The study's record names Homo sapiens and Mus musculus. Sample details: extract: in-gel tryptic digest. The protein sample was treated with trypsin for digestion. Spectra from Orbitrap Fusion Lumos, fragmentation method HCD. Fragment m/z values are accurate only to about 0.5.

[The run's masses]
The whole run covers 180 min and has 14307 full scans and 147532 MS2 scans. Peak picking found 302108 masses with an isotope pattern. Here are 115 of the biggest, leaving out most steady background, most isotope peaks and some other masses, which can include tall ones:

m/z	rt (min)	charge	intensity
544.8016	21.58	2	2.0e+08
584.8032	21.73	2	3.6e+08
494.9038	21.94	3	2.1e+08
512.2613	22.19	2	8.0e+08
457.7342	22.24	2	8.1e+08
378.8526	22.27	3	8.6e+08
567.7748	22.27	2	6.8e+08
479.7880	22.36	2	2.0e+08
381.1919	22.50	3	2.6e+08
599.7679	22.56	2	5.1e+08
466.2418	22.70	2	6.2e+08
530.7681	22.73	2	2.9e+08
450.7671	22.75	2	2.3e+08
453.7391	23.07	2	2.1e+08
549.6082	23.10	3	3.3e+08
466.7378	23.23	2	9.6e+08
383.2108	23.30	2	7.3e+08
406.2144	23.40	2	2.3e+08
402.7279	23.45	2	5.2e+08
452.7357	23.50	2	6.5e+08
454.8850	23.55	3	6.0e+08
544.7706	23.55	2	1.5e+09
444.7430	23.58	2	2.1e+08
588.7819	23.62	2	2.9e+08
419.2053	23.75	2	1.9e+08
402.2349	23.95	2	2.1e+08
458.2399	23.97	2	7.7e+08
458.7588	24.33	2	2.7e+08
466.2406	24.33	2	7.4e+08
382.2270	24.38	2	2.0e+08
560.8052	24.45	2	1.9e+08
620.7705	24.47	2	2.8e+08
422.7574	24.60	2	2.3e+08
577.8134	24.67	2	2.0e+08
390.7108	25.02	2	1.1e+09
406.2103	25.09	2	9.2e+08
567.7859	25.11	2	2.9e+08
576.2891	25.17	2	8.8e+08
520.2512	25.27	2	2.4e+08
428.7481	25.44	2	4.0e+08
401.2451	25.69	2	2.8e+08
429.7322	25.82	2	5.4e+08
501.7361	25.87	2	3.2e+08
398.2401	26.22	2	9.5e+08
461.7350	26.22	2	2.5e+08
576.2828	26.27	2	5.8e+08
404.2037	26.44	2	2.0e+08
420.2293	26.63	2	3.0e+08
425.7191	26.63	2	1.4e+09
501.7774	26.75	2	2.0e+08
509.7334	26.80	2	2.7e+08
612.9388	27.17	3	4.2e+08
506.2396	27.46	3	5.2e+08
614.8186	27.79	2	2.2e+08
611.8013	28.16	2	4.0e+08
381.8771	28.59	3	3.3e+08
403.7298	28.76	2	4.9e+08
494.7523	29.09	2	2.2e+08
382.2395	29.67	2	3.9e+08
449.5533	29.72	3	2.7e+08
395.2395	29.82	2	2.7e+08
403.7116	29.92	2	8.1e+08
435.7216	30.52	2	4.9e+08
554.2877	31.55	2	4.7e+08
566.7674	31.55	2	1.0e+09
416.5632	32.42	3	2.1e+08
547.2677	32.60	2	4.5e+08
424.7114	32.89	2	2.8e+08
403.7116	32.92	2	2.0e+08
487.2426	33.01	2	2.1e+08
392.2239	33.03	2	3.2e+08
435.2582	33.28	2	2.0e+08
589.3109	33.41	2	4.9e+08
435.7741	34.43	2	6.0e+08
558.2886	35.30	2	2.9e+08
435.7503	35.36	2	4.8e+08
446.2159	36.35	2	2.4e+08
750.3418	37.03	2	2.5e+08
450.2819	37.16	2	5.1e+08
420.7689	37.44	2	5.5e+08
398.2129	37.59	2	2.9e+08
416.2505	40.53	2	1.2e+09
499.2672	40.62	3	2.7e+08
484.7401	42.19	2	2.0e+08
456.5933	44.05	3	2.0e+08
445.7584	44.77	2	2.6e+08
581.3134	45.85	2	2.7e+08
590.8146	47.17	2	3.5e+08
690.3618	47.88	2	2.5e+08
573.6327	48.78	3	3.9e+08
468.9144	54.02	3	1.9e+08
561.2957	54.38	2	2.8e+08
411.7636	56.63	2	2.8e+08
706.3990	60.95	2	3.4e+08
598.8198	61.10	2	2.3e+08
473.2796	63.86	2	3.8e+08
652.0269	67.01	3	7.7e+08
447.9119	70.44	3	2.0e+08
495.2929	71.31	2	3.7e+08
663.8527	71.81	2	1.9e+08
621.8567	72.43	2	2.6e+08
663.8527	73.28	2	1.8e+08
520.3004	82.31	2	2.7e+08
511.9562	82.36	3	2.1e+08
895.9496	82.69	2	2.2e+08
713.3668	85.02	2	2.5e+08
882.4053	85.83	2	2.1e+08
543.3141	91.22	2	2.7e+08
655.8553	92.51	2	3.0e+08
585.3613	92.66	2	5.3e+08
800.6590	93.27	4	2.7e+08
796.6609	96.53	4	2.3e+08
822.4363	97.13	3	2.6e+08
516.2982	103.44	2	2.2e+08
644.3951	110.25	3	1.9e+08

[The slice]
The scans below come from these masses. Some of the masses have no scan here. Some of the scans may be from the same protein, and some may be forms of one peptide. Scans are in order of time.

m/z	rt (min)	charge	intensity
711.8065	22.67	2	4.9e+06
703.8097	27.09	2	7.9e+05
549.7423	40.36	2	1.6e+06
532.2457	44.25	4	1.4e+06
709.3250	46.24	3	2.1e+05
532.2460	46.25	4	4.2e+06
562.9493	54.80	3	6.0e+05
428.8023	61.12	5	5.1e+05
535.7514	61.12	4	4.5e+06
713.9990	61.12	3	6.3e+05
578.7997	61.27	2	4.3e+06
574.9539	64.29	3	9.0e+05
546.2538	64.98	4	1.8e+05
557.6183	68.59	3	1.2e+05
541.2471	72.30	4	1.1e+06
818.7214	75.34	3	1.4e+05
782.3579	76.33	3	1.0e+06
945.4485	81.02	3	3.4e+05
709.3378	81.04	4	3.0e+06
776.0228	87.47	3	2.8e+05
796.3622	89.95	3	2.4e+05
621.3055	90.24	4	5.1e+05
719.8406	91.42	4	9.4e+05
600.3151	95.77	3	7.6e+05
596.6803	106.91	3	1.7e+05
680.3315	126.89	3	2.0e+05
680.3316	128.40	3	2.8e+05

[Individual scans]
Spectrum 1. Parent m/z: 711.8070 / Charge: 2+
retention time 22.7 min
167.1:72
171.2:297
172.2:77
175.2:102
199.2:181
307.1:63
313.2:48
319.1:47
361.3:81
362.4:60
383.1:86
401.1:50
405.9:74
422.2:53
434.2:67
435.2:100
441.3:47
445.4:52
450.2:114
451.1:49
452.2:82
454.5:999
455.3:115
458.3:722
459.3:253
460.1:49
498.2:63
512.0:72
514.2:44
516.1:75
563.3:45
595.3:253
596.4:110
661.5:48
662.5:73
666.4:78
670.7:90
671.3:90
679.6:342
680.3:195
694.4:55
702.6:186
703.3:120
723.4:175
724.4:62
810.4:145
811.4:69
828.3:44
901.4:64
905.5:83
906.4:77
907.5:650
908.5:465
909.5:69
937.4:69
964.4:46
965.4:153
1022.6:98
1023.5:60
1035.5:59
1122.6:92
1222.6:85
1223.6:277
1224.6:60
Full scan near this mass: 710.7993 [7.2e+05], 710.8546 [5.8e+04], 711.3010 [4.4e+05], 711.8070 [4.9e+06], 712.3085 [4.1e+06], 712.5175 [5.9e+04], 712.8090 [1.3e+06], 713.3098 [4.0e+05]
Interpreted peaks: none
Best match: none found

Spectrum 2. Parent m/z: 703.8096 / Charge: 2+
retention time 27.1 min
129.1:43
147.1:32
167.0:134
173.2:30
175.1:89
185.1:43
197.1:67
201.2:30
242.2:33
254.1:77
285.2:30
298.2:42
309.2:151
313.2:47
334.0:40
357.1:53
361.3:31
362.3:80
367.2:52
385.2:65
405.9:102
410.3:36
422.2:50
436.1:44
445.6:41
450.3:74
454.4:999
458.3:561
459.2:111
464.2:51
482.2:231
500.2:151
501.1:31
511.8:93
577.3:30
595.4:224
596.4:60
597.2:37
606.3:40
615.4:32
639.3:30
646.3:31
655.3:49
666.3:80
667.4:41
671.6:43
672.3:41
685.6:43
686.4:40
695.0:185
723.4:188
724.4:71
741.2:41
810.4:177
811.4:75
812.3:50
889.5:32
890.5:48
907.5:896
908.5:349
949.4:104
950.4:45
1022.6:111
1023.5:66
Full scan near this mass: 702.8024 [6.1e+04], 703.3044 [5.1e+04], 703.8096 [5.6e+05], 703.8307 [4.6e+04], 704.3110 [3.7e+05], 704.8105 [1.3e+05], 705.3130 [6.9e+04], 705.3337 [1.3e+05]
Interpreted peaks: none
Best match: unassigned

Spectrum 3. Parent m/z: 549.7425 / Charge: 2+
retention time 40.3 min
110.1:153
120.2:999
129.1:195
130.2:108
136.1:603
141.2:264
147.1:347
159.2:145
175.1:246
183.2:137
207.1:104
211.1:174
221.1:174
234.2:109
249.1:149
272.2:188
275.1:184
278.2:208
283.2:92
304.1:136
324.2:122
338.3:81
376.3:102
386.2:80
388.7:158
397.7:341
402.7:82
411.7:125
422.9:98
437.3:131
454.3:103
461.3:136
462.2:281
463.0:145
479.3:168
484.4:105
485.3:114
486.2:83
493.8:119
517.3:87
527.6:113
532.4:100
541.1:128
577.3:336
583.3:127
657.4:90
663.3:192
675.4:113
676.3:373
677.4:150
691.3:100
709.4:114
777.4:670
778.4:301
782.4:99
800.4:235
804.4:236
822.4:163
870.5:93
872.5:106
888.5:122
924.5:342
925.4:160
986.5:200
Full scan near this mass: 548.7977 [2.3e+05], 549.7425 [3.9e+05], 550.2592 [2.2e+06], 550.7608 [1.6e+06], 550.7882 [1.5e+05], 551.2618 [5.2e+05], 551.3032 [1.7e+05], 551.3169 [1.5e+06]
Interpreted peaks:
| m/z | ion |
|---|---|
| 234.2 | y_2 |
| 462.2 | y_3 |
| 577.3 | y_4 |
| 676.3 | y_5 |
| 777.4 | y_6 |
| 924.5 | y_7 |
| 175.1 | b_2 |
| 129.1 | y_1-H2O |
| 304.1 | b_3-H2O |
| 147.1 | y_1 or a_2 |
| 541.1 | prec-H2O²⁺ |
| 120.2 | imm. F |
| 677.4 | y_5+i |
| 778.4 | y_6+i |
| 925.4 | y_7+i |
Best match: SSFTVDC[Nethylmaleimide]SK
Reliability: 0.99
From: Filamin-A (FLNA, P21333, Homo sapiens)

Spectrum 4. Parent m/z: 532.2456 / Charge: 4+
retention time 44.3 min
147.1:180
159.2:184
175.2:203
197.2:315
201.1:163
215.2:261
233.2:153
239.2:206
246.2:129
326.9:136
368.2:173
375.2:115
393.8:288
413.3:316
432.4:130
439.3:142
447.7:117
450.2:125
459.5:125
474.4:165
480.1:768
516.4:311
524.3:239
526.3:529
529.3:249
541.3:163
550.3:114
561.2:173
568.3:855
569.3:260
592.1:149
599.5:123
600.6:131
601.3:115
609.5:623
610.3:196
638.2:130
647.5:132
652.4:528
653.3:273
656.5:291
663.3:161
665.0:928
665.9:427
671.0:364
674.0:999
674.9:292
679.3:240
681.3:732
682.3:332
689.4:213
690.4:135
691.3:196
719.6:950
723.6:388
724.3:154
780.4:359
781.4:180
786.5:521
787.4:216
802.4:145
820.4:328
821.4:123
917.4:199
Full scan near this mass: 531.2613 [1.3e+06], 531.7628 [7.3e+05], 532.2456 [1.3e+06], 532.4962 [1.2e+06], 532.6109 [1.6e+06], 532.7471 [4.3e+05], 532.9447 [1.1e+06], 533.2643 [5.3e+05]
Interpreted peaks:
| m/z | ion |
|---|---|
| 175.2 | y_1 |
| 679.3 | y_4 |
| 917.4 | y_6 |
| 609.5 | y_9²⁺ |
| 723.6 | y_11²⁺ |
| 239.2 | b_2 |
| 368.2 | b_3 |
| 439.3 | b_4 |
| 568.3 | b_5 |
| 681.3 | b_6 |
| 550.3 | b_5-H2O |
| 663.3 | b_6-H2O |
| 516.4 | y_3 or y_7²⁺ |
| 674.0 | y_10²⁺ or b_12²⁺ |
| 780.4 | y_5 or b_7 |
| 569.3 | b_5+i |
| 682.3 | b_6+i |
Best match: THEAEIVEGENHTYC[Nethylmaleimide]IR
Reliability: 0.99
From: Filamin-A (FLNA, P21333, Homo sapiens)

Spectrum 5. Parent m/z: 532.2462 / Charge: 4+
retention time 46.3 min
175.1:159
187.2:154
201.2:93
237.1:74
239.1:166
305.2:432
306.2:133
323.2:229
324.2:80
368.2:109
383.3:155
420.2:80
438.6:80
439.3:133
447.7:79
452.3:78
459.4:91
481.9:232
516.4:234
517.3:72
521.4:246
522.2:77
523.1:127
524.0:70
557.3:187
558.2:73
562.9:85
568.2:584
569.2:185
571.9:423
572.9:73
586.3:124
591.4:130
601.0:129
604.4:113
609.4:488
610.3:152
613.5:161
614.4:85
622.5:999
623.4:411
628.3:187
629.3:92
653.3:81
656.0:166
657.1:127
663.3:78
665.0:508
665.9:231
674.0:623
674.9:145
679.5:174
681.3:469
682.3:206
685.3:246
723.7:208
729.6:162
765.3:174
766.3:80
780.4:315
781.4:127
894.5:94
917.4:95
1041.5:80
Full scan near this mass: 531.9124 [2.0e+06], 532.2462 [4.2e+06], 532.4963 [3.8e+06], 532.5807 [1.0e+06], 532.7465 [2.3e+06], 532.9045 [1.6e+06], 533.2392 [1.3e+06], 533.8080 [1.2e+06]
Same precursor as scan 4, but 2 min later. Recurring here: that scan's b_3, b_4, b_5, b_6, y_1, y_4, y_6 and y_9²⁺.
Interpreted peaks:
| m/z | ion |
|---|---|
| 175.1 | y_1 |
| 679.5 | y_4 |
| 917.4 | y_6 |
| 459.4 | y_6²⁺ |
| 609.4 | y_9²⁺ |
| 239.1 | b_2 |
| 368.2 | b_3 |
| 439.3 | b_4 |
| 568.2 | b_5 |
| 681.3 | b_6 |
| 571.9 | y_8-H2O²⁺ |
| 663.3 | b_6-H2O |
| 653.3 | a_6 |
| 516.4 | y_3 or y_7²⁺ |
| 665.0 | b_12-H2O²⁺ or y_10-H2O²⁺ |
| 674.0 | y_10²⁺ or b_12²⁺ |
| 780.4 | y_5 or b_7 |
| 569.2 | b_5+i |
| 682.3 | b_6+i |
Best match: THEAEIVEGENHTYC[Nethylmaleimide]IR
Reliability: 0.99
From: Filamin-A (FLNA, P21333, Homo sapiens)

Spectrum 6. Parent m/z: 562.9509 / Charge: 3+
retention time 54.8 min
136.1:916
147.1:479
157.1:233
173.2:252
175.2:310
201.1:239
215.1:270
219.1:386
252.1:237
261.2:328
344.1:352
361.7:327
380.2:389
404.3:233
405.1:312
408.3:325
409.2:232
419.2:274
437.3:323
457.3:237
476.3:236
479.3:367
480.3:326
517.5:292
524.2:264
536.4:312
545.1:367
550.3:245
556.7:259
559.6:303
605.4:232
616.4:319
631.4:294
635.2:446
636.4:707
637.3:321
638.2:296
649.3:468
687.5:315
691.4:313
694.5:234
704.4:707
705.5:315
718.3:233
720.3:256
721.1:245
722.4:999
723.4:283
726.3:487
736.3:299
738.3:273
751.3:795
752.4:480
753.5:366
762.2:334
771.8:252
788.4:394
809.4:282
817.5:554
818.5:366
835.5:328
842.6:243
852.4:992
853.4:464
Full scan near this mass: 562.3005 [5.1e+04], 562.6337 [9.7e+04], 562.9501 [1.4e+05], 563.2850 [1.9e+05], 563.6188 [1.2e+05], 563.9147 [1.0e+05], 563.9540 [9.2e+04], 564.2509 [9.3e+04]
Interpreted peaks:
| m/z | ion |
|---|---|
| 147.1 | y_1 |
| 261.2 | y_2 |
| 408.3 | y_3 |
| 636.4 | y_5 |
| 751.3 | y_6 |
| 852.4 | y_7 |
| 380.2 | b_3 |
| 479.3 | b_4 |
| 722.4 | b_7 |
| 361.7 | b_7²⁺ |
| 835.5 | b_8 |
| 517.5 | b_10-H2O²⁺ |
| 631.4 | b_12-H2O²⁺ |
| 215.1 | a_2 |
| 637.3 | y_5+i |
| 723.4 | b_7+i |
| 752.4 | y_6+i |
| 853.4 | y_7+i |
Best match: LEHVGVSLTDDLM[Oxidation]NK
Reliability: 0.99
From: FAST kinase domain-containing protein 5, mitochondrial (FASTKD5, Q7L8L6, Homo sapiens)

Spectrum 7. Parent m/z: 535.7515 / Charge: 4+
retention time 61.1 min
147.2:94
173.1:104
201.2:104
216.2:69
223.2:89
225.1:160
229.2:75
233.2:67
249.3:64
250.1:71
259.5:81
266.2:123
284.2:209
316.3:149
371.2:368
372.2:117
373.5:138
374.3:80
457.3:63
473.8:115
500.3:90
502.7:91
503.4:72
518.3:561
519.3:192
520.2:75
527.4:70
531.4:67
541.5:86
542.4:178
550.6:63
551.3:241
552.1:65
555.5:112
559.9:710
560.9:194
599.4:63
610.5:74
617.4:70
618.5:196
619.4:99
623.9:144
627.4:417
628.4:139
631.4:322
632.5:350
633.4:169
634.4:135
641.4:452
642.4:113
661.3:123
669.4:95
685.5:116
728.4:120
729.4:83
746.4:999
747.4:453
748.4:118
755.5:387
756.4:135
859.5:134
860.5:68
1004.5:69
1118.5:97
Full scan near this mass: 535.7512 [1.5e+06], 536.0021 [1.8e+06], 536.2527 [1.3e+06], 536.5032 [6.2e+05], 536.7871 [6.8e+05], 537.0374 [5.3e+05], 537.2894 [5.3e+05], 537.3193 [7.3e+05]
Interpreted peaks:
| m/z | ion |
|---|---|
| 147.2 | y_1 |
| 284.2 | y_2 |
| 371.2 | y_3 |
| 518.3 | y_4 |
| 746.4 | y_6 |
| 859.5 | y_7 |
| 173.1 | b_2 |
| 1004.5 | b_9 |
| 502.7 | b_9²⁺ |
| 1118.5 | b_10 |
| 559.9 | b_10²⁺ |
| 641.4 | b_11²⁺ |
| 266.2 | y_2-H2O |
| 500.3 | y_4-H2O |
| 632.5 | b_11-H2O²⁺ |
| 316.3 | b_6²⁺ or y_5²⁺ |
| 631.4 | y_5 or b_6 |
| 728.4 | b_7-H2O or y_6-H2O |
| 755.5 | b_13²⁺ or y_12²⁺ |
| 531.4 | prec-H2O⁴⁺ |
| 372.2 | y_3+i |
| 519.3 | y_4+i |
| 747.4 | y_6+i |
| 860.5 | y_7+i |
Best match: GDSKKDDEENYLDLFSHK
Reliability: 0.99
From: KH domain-containing, RNA-binding, signal transduction-associated protein 1 (KHDRBS1, Q07666, Homo sapiens)

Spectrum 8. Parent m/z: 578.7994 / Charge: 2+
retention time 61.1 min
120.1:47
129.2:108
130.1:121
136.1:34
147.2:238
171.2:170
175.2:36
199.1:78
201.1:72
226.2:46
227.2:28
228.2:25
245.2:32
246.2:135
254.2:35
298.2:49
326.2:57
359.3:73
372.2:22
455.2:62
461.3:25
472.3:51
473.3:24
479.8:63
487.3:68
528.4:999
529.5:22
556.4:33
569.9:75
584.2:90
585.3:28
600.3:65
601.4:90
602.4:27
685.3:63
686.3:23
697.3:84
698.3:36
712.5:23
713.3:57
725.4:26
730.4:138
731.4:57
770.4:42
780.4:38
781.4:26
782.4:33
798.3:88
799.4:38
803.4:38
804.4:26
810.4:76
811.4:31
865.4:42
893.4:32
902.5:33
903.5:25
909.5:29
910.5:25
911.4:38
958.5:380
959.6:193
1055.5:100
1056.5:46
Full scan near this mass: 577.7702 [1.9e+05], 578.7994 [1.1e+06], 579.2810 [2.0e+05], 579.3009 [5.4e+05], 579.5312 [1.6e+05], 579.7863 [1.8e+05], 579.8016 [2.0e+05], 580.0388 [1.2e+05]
Interpreted peaks:
| m/z | ion |
|---|---|
| 147.2 | y_1 |
| 246.2 | y_2 |
| 359.3 | y_3 |
| 472.3 | y_4 |
| 601.4 | y_5 |
| 730.4 | y_6 |
| 958.5 | y_7 |
| 479.8 | y_7²⁺ |
| 1055.5 | y_8 |
| 528.4 | y_8²⁺ |
| 199.1 | b_2 |
| 685.3 | b_5 |
| 798.3 | b_6 |
| 911.4 | b_7 |
| 129.2 | y_1-H2O |
| 130.1 | y_1-NH3 |
| 712.5 | y_6-H2O |
| 780.4 | b_6-H2O |
| 893.4 | b_7-H2O |
| 171.2 | a_2 |
| 602.4 | y_5+i |
| 686.3 | b_5+i |
| 731.4 | y_6+i |
| 799.4 | b_6+i |
| 959.6 | y_7+i |
| 1056.5 | y_8+i |
Best match: TPC[Nethylmaleimide]EEILVK
Reliability: 0.99
From: Filamin-A (FLNA, P21333, Homo sapiens)

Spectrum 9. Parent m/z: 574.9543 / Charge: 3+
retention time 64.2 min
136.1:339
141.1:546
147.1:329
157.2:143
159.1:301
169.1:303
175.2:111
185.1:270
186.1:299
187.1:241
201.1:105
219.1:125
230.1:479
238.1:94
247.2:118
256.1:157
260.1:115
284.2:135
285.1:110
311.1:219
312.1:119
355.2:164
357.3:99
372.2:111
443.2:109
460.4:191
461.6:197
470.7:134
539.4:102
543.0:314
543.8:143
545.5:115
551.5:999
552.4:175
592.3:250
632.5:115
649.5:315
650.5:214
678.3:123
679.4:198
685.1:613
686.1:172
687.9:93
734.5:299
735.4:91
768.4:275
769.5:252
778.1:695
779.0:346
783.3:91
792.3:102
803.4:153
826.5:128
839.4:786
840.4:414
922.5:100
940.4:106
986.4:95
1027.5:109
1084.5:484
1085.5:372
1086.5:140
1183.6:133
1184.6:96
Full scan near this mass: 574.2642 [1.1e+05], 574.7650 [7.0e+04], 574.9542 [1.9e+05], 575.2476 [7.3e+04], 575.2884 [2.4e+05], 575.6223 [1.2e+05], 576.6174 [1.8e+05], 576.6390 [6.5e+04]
Interpreted peaks:
| m/z | ion |
|---|---|
| 147.1 | y_1 |
| 260.1 | y_2 |
| 460.4 | y_4 |
| 803.4 | y_6 |
| 940.4 | y_7 |
| 1027.5 | y_8 |
| 1084.5 | y_9 |
| 543.0 | y_9²⁺ |
| 1183.6 | y_10 |
| 592.3 | y_10²⁺ |
| 649.5 | y_11²⁺ |
| 685.1 | y_12²⁺ |
| 734.5 | y_13²⁺ |
| 778.1 | y_14²⁺ |
| 826.5 | y_15²⁺ |
| 551.5 | y_15³⁺ |
| 169.1 | b_2 |
| 256.1 | b_3 |
| 355.2 | b_4 |
| 783.3 | b_9 |
| 632.5 | b_12²⁺ |
| 443.2 | y_4-NH3 |
| 922.5 | y_7-H2O |
| 238.1 | b_3-H2O |
| 678.3 | b_8-H2O |
| 141.1 | a_2 |
| 1085.5 | y_9+i |
| 1184.6 | y_10+i |
Best match: APSVANVGSHC[Nethylmaleimide]DLSLK
Reliability: 0.99
From: Filamin-A (FLNA, P21333, Homo sapiens)

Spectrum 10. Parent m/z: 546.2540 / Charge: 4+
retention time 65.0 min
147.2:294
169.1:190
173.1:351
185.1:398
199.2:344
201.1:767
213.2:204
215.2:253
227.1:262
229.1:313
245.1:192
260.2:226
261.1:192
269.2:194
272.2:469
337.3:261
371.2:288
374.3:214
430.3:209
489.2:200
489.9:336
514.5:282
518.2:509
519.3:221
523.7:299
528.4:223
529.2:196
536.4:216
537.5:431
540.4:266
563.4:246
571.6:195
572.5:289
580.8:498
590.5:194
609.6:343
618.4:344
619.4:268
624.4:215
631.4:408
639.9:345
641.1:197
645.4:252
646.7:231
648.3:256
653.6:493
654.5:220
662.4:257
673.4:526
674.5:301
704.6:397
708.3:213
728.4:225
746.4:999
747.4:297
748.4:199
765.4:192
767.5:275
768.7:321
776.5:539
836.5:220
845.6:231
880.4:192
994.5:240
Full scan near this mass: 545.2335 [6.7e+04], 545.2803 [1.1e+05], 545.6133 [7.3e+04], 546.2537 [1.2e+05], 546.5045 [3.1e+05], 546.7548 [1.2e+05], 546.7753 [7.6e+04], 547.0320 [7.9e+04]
Against scan 7, this peptide measures about 42.01 Da heavier. Recurring here: scan 7's y_1, y_3, y_4 and y_6. Moved by the same mass, divided by the ion's charge: that scan's b_2 to 215.2, b_9²⁺ to 523.7, b_10²⁺ to 580.8, b_11²⁺ to 662.4.
Interpreted peaks:
| m/z | ion |
|---|---|
| 147.2 | y_1 |
| 371.2 | y_3 |
| 518.2 | y_4 |
| 631.4 | y_5 |
| 746.4 | y_6 |
| 215.2 | b_2 |
| 673.4 | b_6 |
| 337.3 | b_6²⁺ |
| 523.7 | b_9²⁺ |
| 580.8 | b_10²⁺ |
| 662.4 | b_11²⁺ |
| 776.5 | b_13²⁺ |
| 728.4 | y_6-H2O |
| 767.5 | b_13-H2O²⁺ |
| 430.3 | y_7²⁺ or b_4 |
| 519.3 | y_4+i |
| 674.5 | b_6+i |
| 747.4 | y_6+i |
Best match: [Acetyl]-GDSKKDDEENYLDLFSHK
Reliability: 0.85
From: KH domain-containing, RNA-binding, signal transduction-associated protein 1 (KHDRBS1, Q07666, Homo sapiens)

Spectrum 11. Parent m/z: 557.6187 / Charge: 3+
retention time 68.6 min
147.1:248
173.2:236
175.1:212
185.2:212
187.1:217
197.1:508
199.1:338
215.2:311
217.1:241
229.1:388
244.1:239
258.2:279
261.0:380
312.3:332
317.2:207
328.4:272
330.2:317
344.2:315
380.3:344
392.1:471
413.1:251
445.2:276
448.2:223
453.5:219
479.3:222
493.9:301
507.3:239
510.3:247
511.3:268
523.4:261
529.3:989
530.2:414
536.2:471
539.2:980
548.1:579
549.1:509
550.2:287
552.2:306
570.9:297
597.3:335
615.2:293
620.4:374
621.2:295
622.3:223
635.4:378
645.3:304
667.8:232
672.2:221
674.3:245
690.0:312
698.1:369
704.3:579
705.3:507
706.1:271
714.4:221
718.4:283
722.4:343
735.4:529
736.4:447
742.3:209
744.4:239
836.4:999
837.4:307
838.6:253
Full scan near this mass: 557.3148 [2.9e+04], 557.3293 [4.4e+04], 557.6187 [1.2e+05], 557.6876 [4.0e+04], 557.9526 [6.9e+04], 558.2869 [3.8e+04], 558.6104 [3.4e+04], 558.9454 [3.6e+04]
Compared with scan 6, this peptide measures about 16.00 Da lighter. Shared peaks include scan 6's b_3, b_4, b_7, y_1 and y_2. Moved by the same mass: scan 6's y_3 to 392.1, y_5 to 620.4, y_6 to 735.4, y_7 to 836.4.
Interpreted peaks:
| m/z | ion |
|---|---|
| 147.1 | y_1 |
| 261.0 | y_2 |
| 392.1 | y_3 |
| 620.4 | y_5 |
| 735.4 | y_6 |
| 836.4 | y_7 |
| 597.3 | y_11²⁺ |
| 380.3 | b_3 |
| 479.3 | b_4 |
| 536.2 | b_5 |
| 635.4 | b_6 |
| 722.4 | b_7 |
| 244.1 | y_2-NH3 |
| 215.2 | a_2 |
| 837.4 | y_7+i |
Best match: LEHVGVSLTDDLMNK
Reliability: 0.99
From: FAST kinase domain-containing protein 5, mitochondrial (FASTKD5, Q7L8L6, Homo sapiens)

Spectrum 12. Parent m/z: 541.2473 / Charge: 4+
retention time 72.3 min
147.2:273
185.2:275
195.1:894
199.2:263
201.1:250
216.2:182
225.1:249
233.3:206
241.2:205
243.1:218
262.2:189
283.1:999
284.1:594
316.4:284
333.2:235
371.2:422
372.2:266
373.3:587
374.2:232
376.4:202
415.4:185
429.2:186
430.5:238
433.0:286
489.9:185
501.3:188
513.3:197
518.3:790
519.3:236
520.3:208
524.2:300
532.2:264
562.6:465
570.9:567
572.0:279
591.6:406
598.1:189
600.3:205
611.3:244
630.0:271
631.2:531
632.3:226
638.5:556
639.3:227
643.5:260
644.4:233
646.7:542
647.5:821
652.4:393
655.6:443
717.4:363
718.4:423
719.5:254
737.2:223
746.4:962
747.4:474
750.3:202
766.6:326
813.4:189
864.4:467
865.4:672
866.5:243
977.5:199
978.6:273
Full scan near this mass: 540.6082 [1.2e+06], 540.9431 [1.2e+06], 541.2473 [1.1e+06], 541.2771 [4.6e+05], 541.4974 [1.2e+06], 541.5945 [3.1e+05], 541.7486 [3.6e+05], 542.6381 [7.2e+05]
Relative to scan 7, the neutral mass is about 21.98 Da heavier. Recurring here: that scan's y_1, y_2, y_3, y_4 and y_6. Moved by the same mass, divided by the ion's charge: scan 7's b_10²⁺ to 570.9, b_11²⁺ to 652.4.
Interpreted peaks:
| m/z | ion |
|---|---|
| 147.2 | y_1 |
| 284.1 | y_2 |
| 371.2 | y_3 |
| 518.3 | y_4 |
| 746.4 | y_6 |
| 195.1 | b_4²⁺ |
| 570.9 | b_10²⁺ |
| 652.4 | b_11²⁺ |
| 316.4 | b_6²⁺ or y_5²⁺ |
| 631.2 | b_6 or y_5 |
| 766.6 | y_12²⁺ or b_13²⁺ |
| 519.3 | y_4+i |
| 747.4 | y_6+i |
Best match: GDSKKDDEENYLDLFSHK + a sodium ion in place of a proton (+21.982 Da) (site open)
Reliability: 0.90
From: KH domain-containing, RNA-binding, signal transduction-associated protein 1 (KHDRBS1, Q07666, Homo sapiens)

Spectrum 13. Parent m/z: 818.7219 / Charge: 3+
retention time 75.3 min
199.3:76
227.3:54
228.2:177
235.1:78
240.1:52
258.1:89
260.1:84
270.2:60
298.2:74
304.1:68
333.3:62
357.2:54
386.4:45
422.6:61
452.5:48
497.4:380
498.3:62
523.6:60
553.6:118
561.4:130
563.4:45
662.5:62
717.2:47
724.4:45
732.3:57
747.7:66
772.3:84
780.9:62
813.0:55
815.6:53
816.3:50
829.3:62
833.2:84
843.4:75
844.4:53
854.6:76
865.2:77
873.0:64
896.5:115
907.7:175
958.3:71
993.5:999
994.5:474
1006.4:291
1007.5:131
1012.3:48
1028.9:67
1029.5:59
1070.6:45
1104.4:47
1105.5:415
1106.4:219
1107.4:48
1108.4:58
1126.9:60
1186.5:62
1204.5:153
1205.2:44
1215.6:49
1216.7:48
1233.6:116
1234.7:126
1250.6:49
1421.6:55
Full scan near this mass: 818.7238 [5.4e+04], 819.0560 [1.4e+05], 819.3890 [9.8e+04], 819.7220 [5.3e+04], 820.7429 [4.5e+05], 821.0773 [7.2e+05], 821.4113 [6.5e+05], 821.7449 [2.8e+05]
Interpreted peaks:
| m/z | ion |
|---|---|
| 333.3 | y_3 |
| 561.4 | y_5 |
| 724.4 | y_6 |
| 896.5 | y_8 |
| 993.5 | y_9 |
| 497.4 | y_9²⁺ |
| 1250.6 | y_11 |
| 772.3 | b_7 |
| 843.4 | b_8 |
| 1006.4 | b_9 |
| 1105.5 | b_10 |
| 553.6 | b_10²⁺ |
| 1204.5 | b_11 |
| 228.2 | y_2-H2O |
| 1233.6 | y_11-NH3 |
| 833.2 | y_15-H2O²⁺ |
| 994.5 | y_9+i |
| 1007.5 | b_9+i |
| 1106.4 | b_10+i |
Best match: KDGSC[Nethylmaleimide]GVAYVVQEPGDYEVSVK
Reliability: 0.99
From: Filamin-A (FLNA, P21333, Homo sapiens)

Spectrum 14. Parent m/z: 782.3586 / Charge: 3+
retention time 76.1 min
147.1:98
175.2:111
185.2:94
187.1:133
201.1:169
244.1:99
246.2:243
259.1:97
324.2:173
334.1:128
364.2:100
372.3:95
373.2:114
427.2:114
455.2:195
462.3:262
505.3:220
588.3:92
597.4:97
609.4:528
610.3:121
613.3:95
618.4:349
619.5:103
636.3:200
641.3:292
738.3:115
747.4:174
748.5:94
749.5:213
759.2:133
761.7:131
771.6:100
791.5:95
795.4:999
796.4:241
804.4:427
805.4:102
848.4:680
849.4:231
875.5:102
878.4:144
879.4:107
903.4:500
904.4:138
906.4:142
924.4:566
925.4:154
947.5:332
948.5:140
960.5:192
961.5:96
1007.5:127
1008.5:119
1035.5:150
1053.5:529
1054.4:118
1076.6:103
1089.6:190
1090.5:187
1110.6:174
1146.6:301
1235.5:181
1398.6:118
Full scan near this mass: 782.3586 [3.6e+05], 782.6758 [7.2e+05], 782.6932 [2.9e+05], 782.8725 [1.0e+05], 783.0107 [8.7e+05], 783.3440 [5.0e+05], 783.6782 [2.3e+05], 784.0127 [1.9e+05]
Interpreted peaks:
| m/z | ion |
|---|---|
| 147.1 | y_1 |
| 505.3 | y_4 |
| 747.4 | y_6 |
| 848.4 | y_7 |
| 947.5 | y_8 |
| 1110.6 | y_9 |
| 324.2 | b_3 |
| 636.3 | b_7 |
| 878.4 | b_9 |
| 1007.5 | b_10 |
| 1235.5 | b_11 |
| 1398.6 | b_12 |
| 372.3 | y_3-H2O |
| 609.4 | b_11-H2O²⁺ |
| 618.4 | y_5 or b_11²⁺ |
| 749.5 | b_8 or b_13²⁺ |
| 748.5 | y_6+i |
| 849.4 | y_7+i |
| 948.5 | y_8+i |
Best match: VHSPSGALEEC[Nethylmaleimide]YVTEIDQDK
Reliability: 0.99
From: Filamin-A (FLNA, P21333, Homo sapiens)

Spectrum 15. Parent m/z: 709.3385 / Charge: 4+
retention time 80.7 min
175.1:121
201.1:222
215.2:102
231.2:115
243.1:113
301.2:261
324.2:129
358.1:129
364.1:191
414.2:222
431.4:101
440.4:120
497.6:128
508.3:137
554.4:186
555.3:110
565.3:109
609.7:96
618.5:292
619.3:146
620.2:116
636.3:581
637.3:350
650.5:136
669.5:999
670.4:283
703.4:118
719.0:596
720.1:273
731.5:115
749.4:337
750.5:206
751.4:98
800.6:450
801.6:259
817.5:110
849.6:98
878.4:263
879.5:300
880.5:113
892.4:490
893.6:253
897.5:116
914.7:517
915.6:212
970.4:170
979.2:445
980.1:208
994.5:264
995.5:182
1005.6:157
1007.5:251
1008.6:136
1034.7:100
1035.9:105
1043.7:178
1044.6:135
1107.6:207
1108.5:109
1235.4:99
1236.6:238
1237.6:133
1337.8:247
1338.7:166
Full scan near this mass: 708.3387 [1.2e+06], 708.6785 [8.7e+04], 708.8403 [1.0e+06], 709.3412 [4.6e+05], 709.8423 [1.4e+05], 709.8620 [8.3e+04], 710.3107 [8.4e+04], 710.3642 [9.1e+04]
Compared with scan 14, the neutral mass is about 489.27 Da heavier. Recurring here: scan 14's b_3, b_9, b_10 and b_11. Shifted by that mass: scan 14's y_4 to 994.5 (y_8 here), y_6 to 1236.6 (y_10 here), y_7 to 1337.8 (y_11 here).
Interpreted peaks:
| m/z | ion |
|---|---|
| 175.1 | y_1 |
| 751.4 | y_6 |
| 879.5 | y_7 |
| 994.5 | y_8 |
| 1107.6 | y_9 |
| 554.4 | y_9²⁺ |
| 1236.6 | y_10 |
| 1337.8 | y_11 |
| 669.5 | y_11²⁺ |
| 719.0 | y_12²⁺ |
| 800.6 | y_13²⁺ |
| 914.7 | y_14²⁺ |
| 979.2 | y_15²⁺ |
| 1043.7 | y_16²⁺ |
| 324.2 | b_3 |
| 565.3 | b_6 |
| 878.4 | b_9 |
| 1007.5 | b_10 |
| 1235.4 | b_11 |
| 731.5 | b_8-H2O |
| 508.3 | y_4 or b_5 |
| 618.5 | b_11²⁺ or y_5-H2O |
| 636.3 | b_7 or y_5 |
| 749.4 | b_8 or b_13²⁺ |
| 880.5 | y_7+i |
| 995.5 | y_8+i |
| 1008.6 | b_10+i |
| 1108.5 | y_9+i |
| 1237.6 | y_10+i |
| 1338.7 | y_11+i |
Best match: VHSPSGALEEC[Nethylmaleimide]YVTEIDQDKYAVR
Reliability: 0.99
From: Filamin-A (FLNA, P21333, Homo sapiens)

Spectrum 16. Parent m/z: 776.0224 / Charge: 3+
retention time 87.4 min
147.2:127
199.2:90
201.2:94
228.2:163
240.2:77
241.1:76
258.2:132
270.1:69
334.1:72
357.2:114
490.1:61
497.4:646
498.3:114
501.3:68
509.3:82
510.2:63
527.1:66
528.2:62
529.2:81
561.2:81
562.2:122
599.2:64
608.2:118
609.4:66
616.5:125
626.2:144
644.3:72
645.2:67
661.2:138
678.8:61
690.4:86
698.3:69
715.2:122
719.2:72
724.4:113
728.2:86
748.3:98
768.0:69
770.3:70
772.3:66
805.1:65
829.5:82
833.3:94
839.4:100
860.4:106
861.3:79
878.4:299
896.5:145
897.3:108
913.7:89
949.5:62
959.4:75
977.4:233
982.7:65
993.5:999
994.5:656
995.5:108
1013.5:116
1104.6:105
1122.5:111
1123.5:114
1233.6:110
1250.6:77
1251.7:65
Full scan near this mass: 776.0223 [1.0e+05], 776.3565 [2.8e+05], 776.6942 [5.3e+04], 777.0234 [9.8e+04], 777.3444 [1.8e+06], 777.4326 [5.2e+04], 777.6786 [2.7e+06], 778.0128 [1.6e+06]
Compared with scan 13, this peptide measures about 128.10 Da lighter. Shared peaks include scan 13's y_6, y_8, y_9, y_9²⁺ and y_11. Moved by the same mass: scan 13's b_7 to 644.3 (b_6 here), b_8 to 715.2 (b_7 here), b_9 to 878.4 (b_8 here), b_10 to 977.4 (b_9 here).
Interpreted peaks:
| m/z | ion |
|---|---|
| 147.2 | y_1 |
| 724.4 | y_6 |
| 839.4 | y_7 |
| 896.5 | y_8 |
| 993.5 | y_9 |
| 497.4 | y_9²⁺ |
| 1122.5 | y_10 |
| 562.2 | y_10²⁺ |
| 1250.6 | y_11 |
| 644.3 | b_6 |
| 715.2 | b_7 |
| 878.4 | b_8 |
| 977.4 | b_9 |
| 228.2 | y_2-H2O |
| 1104.6 | y_10-H2O |
| 1233.6 | y_11-NH3 |
| 860.4 | b_8-H2O |
| 959.4 | b_9-H2O |
| 949.5 | a_9 |
| 626.2 | b_6-H2O or y_11²⁺ |
| 994.5 | y_9+i |
| 1251.7 | y_11+i |
Best match: DGSC[Nethylmaleimide]GVAYVVQEPGDYEVSVK
Reliability: 0.99
From: Filamin-A (FLNA, P21333, Homo sapiens)

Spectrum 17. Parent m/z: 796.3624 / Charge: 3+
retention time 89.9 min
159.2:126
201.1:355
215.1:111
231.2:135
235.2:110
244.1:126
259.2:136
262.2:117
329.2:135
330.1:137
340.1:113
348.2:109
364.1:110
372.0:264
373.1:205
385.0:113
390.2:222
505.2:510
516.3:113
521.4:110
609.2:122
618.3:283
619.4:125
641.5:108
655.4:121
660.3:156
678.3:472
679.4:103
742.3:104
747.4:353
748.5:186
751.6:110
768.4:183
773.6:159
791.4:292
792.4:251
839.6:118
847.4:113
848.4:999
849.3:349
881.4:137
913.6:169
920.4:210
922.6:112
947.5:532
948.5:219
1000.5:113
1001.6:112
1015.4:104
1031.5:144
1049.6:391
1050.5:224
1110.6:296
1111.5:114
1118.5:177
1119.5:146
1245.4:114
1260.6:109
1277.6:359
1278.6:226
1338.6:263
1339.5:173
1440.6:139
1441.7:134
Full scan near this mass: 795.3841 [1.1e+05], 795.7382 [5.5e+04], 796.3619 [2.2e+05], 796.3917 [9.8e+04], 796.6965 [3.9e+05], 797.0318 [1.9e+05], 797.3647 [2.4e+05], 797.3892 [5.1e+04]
Against scan 14, this peptide measures about 42.01 Da heavier. Recurring here: scan 14's y_4, y_6, y_7, y_8 and y_9. Shifted by that mass: scan 14's b_7 to 678.3, b_9 to 920.4, b_10 to 1049.6, b_11 to 1277.6, b_12 to 1440.6.
Interpreted peaks:
| m/z | ion |
|---|---|
| 262.2 | y_2 |
| 390.2 | y_3 |
| 505.2 | y_4 |
| 618.3 | y_5 |
| 747.4 | y_6 |
| 848.4 | y_7 |
| 947.5 | y_8 |
| 1110.6 | y_9 |
| 1338.6 | y_10 |
| 678.3 | b_7 |
| 791.4 | b_8 |
| 920.4 | b_9 |
| 1049.6 | b_10 |
| 1277.6 | b_11 |
| 1440.6 | b_12 |
| 244.1 | y_2-H2O |
| 348.2 | b_3-H2O |
| 660.3 | b_7-H2O |
| 1031.5 | b_10-H2O |
| 516.3 | b_10-H2O²⁺ |
| 619.4 | y_5+i |
| 679.4 | b_7+i |
| 748.5 | y_6+i |
| 849.3 | y_7+i |
| 948.5 | y_8+i |
| 1050.5 | b_10+i |
| 1111.5 | y_9+i |
| 1278.6 | b_11+i |
| 1339.5 | y_10+i |
| 1441.7 | b_12+i |
Best match: [Acetyl]-VHSPSGALEEC[Nethylmaleimide]YVTEIDQDK
Reliability: 0.70
From: Filamin-A (FLNA, P21333, Homo sapiens), if the peptide is right

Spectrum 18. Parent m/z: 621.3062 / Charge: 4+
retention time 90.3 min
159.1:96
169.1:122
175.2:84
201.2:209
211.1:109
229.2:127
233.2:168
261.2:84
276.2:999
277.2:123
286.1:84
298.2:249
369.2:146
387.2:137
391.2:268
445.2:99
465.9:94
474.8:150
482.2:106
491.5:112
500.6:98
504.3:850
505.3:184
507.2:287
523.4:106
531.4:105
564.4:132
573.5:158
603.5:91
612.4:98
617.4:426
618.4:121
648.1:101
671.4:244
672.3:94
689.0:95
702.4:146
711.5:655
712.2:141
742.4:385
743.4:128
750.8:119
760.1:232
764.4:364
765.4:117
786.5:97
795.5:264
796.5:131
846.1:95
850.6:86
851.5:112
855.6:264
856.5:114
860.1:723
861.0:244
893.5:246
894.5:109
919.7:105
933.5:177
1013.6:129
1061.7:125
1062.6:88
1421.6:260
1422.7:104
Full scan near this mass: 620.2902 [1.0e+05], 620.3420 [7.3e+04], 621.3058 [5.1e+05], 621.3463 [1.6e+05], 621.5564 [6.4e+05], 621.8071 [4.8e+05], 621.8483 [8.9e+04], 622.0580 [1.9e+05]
Interpreted peaks:
| m/z | ion |
|---|---|
| 175.2 | y_1 |
| 276.2 | y_2 |
| 391.2 | y_3 |
| 504.3 | y_4 |
| 617.4 | y_5 |
| 764.4 | y_6 |
| 893.5 | y_7 |
| 1061.7 | y_9 |
| 531.4 | y_9²⁺ |
| 671.4 | y_17³⁺ |
| 229.2 | b_2 |
| 286.1 | b_3 |
| 573.5 | b_11²⁺ |
| 1421.6 | b_13 |
| 711.5 | b_13²⁺ |
| 760.1 | b_14²⁺ |
| 795.5 | b_15²⁺ |
| 860.1 | b_16²⁺ |
| 933.5 | b_17²⁺ |
| 211.1 | b_2-H2O |
| 564.4 | b_11-H2O²⁺ |
| 702.4 | b_13-H2O²⁺ |
| 786.5 | b_15-H2O²⁺ |
| 201.2 | a_2 |
| 505.3 | y_4+i |
| 618.4 | y_5+i |
| 765.4 | y_6+i |
| 894.5 | y_7+i |
| 1062.6 | y_9+i |
| 1422.7 | b_13+i |
Best match: [Acetyl]-VSGQGLHEGHTFEPAEFIIDTR
Reliability: 0.75
From: Filamin-A (FLNA, P21333, Homo sapiens), if the peptide is right

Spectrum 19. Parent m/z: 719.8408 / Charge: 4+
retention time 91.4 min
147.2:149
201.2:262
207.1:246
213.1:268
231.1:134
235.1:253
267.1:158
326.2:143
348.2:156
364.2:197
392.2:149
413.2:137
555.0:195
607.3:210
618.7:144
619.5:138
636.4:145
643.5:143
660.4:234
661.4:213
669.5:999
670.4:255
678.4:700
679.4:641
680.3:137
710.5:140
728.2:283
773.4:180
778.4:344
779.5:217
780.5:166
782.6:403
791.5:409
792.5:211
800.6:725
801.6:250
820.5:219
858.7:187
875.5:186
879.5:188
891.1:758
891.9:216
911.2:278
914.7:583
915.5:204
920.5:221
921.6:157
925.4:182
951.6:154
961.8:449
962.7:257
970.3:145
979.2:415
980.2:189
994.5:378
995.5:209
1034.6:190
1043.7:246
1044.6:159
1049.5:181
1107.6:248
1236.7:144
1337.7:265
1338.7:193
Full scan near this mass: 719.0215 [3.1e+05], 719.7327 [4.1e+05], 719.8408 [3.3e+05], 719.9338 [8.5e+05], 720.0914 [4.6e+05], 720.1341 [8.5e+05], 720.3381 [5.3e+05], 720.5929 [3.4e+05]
Against scan 15, the neutral mass is about 42.01 Da heavier. Shared peaks include scan 15's y_9, y_10, y_11, y_11²⁺, y_13²⁺, y_14²⁺, y_15²⁺ and y_16²⁺. Moved by the same mass: that scan's b_6 to 607.3, b_9 to 920.5, b_10 to 1049.5.
Interpreted peaks:
| m/z | ion |
|---|---|
| 636.4 | y_5 |
| 879.5 | y_7 |
| 994.5 | y_8 |
| 1107.6 | y_9 |
| 1236.7 | y_10 |
| 1337.7 | y_11 |
| 669.5 | y_11²⁺ |
| 800.6 | y_13²⁺ |
| 914.7 | y_14²⁺ |
| 979.2 | y_15²⁺ |
| 1043.7 | y_16²⁺ |
| 607.3 | b_6 |
| 678.4 | b_7 |
| 791.5 | b_8 |
| 920.5 | b_9 |
| 1049.5 | b_10 |
| 1034.6 | y_16-H2O²⁺ |
| 348.2 | b_3-H2O |
| 660.4 | b_7-H2O |
| 773.4 | b_8-H2O |
| 792.5 | b_8+i |
| 921.6 | b_9+i |
| 995.5 | y_8+i |
| 1338.7 | y_11+i |
Best match: [Acetyl]-VHSPSGALEEC[Nethylmaleimide]YVTEIDQDKYAVR
Reliability: 0.60
From: Filamin-A (FLNA, P21333, Homo sapiens), if the peptide is right

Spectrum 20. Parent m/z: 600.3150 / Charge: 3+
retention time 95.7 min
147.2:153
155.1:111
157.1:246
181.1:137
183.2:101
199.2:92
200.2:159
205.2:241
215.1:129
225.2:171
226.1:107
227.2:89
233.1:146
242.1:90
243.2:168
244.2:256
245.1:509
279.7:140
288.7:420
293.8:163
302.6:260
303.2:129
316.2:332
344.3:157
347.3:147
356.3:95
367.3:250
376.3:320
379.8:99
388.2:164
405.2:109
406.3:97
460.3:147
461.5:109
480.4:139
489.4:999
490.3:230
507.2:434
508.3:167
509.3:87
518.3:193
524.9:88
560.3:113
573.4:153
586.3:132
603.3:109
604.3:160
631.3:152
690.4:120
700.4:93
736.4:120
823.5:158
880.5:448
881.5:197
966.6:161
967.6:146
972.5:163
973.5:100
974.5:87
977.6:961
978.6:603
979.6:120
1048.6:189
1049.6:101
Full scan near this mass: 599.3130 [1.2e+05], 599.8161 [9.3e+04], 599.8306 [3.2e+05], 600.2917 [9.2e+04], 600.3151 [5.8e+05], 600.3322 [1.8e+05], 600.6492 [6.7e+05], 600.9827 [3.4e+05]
Interpreted peaks:
| m/z | ion |
|---|---|
| 147.2 | y_1 |
| 347.3 | y_3 |
| 460.3 | y_4 |
| 573.4 | y_5 |
| 736.4 | y_6 |
| 823.5 | y_7 |
| 880.5 | y_8 |
| 977.6 | y_9 |
| 489.4 | y_9²⁺ |
| 1048.6 | y_10 |
| 524.9 | y_10²⁺ |
| 243.2 | b_2 |
| 507.2 | b_4 |
| 604.3 | b_5 |
| 376.3 | b_6²⁺ |
| 388.2 | b_3-H2O |
| 586.3 | b_5-H2O |
| 215.1 | a_2 |
| 508.3 | b_4+i |
| 881.5 | y_8+i |
| 978.6 | y_9+i |
| 1049.6 | y_10+i |
Best match: [Acetyl]-VTYTPM[Oxidation]APGSYLISIK
Reliability: 0.90
From: Filamin-A (FLNA, P21333, Homo sapiens)

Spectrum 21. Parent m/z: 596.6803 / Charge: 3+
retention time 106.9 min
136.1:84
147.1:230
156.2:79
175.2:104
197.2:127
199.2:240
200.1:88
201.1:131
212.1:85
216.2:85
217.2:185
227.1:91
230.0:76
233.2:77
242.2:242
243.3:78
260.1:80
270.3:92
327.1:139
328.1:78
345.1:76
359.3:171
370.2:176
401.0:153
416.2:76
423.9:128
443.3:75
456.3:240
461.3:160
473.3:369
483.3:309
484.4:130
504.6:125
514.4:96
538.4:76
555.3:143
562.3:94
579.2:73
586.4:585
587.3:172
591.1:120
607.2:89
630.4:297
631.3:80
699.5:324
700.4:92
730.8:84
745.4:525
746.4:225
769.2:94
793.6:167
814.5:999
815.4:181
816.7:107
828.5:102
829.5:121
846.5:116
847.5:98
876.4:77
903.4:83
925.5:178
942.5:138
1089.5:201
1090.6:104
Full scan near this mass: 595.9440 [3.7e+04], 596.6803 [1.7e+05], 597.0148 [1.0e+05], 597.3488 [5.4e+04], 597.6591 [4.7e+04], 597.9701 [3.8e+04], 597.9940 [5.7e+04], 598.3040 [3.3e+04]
Interpreted peaks:
| m/z | ion |
|---|---|
| 147.1 | y_1 |
| 260.1 | y_2 |
| 359.3 | y_3 |
| 473.3 | y_4 |
| 586.4 | y_5 |
| 699.5 | y_6 |
| 814.5 | y_7 |
| 942.5 | y_8 |
| 370.2 | b_3 |
| 483.3 | b_4 |
| 630.4 | b_5 |
| 745.4 | b_6 |
| 846.5 | b_7 |
| 423.9 | b_7²⁺ |
| 1089.5 | b_9 |
| 456.3 | y_4-NH3 |
| 242.2 | b_2 or y_2-H2O |
| 484.4 | b_4+i |
| 587.3 | y_5+i |
| 631.3 | b_5+i |
| 700.4 | y_6+i |
| 746.4 | b_6+i |
| 815.4 | y_7+i |
| 1090.6 | b_9+i |
Best match: KIQLFDTQDLINVLK
Reliability: 0.99
From: FAST kinase domain-containing protein 5, mitochondrial (FASTKD5, Q7L8L6, Homo sapiens)

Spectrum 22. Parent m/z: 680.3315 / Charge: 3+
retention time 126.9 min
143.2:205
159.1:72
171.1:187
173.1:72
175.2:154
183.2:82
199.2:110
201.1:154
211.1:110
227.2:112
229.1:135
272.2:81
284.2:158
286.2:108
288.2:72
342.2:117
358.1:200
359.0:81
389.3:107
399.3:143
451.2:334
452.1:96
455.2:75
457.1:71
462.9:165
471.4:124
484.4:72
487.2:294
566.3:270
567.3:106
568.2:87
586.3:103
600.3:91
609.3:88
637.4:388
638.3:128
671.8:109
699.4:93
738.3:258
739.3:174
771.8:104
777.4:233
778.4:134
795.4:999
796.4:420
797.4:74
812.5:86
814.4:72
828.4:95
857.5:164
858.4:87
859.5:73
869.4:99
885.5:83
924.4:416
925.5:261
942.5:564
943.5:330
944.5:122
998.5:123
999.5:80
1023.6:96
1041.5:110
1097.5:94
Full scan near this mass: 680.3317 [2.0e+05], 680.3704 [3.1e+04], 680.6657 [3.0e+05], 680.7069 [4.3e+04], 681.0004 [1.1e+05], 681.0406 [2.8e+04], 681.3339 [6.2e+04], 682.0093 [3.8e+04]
Interpreted peaks:
| m/z | ion |
|---|---|
| 175.2 | y_1 |
| 451.2 | y_3 |
| 566.3 | y_4 |
| 637.4 | y_5 |
| 738.3 | y_6 |
| 795.4 | y_7 |
| 942.5 | y_8 |
| 1041.5 | y_9 |
| 171.1 | b_2 |
| 284.2 | b_3 |
| 399.3 | b_4 |
| 869.4 | b_7 |
| 998.5 | b_8 |
| 1097.5 | b_9 |
| 777.4 | y_7-H2O |
| 462.9 | y_8-H2O²⁺ |
| 1023.6 | y_9-H2O |
| 484.4 | a_5 |
| 452.1 | y_3+i |
| 567.3 | y_4+i |
| 638.3 | y_5+i |
| 796.4 | y_7+i |
| 943.5 | y_8+i |
| 999.5 | b_8+i |
Best match: GLLDLC[Nethylmaleimide]EEVFGTADLYR
Reliability: 0.99
From: DnaJ homolog subfamily C member 9 (DNAJC9, Q8WXX5, Homo sapiens)

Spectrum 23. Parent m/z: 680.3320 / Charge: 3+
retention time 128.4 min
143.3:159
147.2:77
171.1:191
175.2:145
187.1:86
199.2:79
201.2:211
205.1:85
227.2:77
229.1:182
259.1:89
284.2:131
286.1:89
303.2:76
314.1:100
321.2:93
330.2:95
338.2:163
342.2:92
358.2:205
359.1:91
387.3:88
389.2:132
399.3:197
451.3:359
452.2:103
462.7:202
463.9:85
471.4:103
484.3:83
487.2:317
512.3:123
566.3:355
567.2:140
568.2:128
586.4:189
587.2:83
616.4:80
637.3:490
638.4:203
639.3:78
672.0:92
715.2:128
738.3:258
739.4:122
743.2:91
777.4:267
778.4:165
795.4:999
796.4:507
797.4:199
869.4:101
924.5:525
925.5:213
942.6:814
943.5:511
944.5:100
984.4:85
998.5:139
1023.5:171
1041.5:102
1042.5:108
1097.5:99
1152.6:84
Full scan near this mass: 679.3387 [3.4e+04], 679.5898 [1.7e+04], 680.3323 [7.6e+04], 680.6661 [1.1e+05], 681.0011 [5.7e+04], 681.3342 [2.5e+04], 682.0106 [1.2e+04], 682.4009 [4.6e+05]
The same precursor as scan 22. Recurring here: that scan's y_1, y_3, y_4, y_5, y_6, y_7, y_8 and y_9.
Interpreted peaks:
| m/z | ion |
|---|---|
| 175.2 | y_1 |
| 338.2 | y_2 |
| 451.3 | y_3 |
| 566.3 | y_4 |
| 637.3 | y_5 |
| 738.3 | y_6 |
| 795.4 | y_7 |
| 942.6 | y_8 |
| 1041.5 | y_9 |
| 171.1 | b_2 |
| 284.2 | b_3 |
| 399.3 | b_4 |
| 512.3 | b_5 |
| 869.4 | b_7 |
| 998.5 | b_8 |
| 1097.5 | b_9 |
| 321.2 | y_2-NH3 |
| 777.4 | y_7-H2O |
| 1023.5 | y_9-H2O |
| 1152.6 | y_10-H2O |
| 484.3 | a_5 |
| 452.2 | y_3+i |
| 567.2 | y_4+i |
| 638.4 | y_5+i |
| 739.4 | y_6+i |
| 796.4 | y_7+i |
| 943.5 | y_8+i |
Best match: GLLDLC[Nethylmaleimide]EEVFGTADLYR
Reliability: 0.99
From: DnaJ homolog subfamily C member 9 (DNAJC9, Q8WXX5, Homo sapiens)

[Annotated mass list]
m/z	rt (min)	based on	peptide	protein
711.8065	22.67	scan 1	unknown	-
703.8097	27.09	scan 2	unknown	-
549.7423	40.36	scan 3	SSFTVDC[Nethylmaleimide]SK	FLNA
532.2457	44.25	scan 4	THEAEIVEGENHTYC[Nethylmaleimide]IR	FLNA
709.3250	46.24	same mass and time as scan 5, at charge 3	THEAEIVEGENHTYC[Nethylmaleimide]IR	FLNA
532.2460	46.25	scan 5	THEAEIVEGENHTYC[Nethylmaleimide]IR	FLNA
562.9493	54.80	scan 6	LEHVGVSLTDDLM[Oxidation]NK	FASTKD5
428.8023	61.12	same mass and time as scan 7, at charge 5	GDSKKDDEENYLDLFSHK	KHDRBS1
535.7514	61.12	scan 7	GDSKKDDEENYLDLFSHK	KHDRBS1
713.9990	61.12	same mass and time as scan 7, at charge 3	GDSKKDDEENYLDLFSHK	KHDRBS1
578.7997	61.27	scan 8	TPC[Nethylmaleimide]EEILVK	FLNA
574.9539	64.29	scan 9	APSVANVGSHC[Nethylmaleimide]DLSLK	FLNA
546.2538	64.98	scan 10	[Acetyl]-GDSKKDDEENYLDLFSHK	KHDRBS1
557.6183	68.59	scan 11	LEHVGVSLTDDLMNK	FASTKD5
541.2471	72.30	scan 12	GDSKKDDEENYLDLFSHK, carrying a sodium ion in place of a proton (+21.982 Da) at an undetermined site	KHDRBS1
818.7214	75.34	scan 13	KDGSC[Nethylmaleimide]GVAYVVQEPGDYEVSVK	FLNA
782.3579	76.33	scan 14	VHSPSGALEEC[Nethylmaleimide]YVTEIDQDK	FLNA
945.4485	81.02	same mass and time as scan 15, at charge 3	VHSPSGALEEC[Nethylmaleimide]YVTEIDQDKYAVR	FLNA
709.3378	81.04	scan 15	VHSPSGALEEC[Nethylmaleimide]YVTEIDQDKYAVR	FLNA
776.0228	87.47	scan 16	DGSC[Nethylmaleimide]GVAYVVQEPGDYEVSVK	FLNA
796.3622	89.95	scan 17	[Acetyl]-VHSPSGALEEC[Nethylmaleimide]YVTEIDQDK (uncertain)	FLNA, if the peptide is right
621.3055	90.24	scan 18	[Acetyl]-VSGQGLHEGHTFEPAEFIIDTR (uncertain)	FLNA, if the peptide is right
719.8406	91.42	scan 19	[Acetyl]-VHSPSGALEEC[Nethylmaleimide]YVTEIDQDKYAVR (uncertain)	FLNA, if the peptide is right
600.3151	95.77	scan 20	[Acetyl]-VTYTPM[Oxidation]APGSYLISIK	FLNA
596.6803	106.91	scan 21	KIQLFDTQDLINVLK	FASTKD5
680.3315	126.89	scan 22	GLLDLC[Nethylmaleimide]EEVFGTADLYR	DNAJC9
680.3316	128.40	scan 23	GLLDLC[Nethylmaleimide]EEVFGTADLYR	DNAJC9

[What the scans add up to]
- Scans 3, 4, 5, 8, 9, 13, 14, 15, 16 and 20: 9 peptides of Filamin-A (FLNA, P21333, Homo sapiens). These scans cover residues 2150-2165, 2185-2201, 2289-2310, 2368-2391, 2485-2500, 2576-2584 and 2599-2607 of its 2647 residues. Scans 17, 18 and 19 may belong here too.
- Scans 6, 11 and 21: 2 peptides of FAST kinase domain-containing protein 5, mitochondrial (FASTKD5, Q7L8L6, Homo sapiens). These scans cover residues 197-211 and 618-632 of its 764 residues.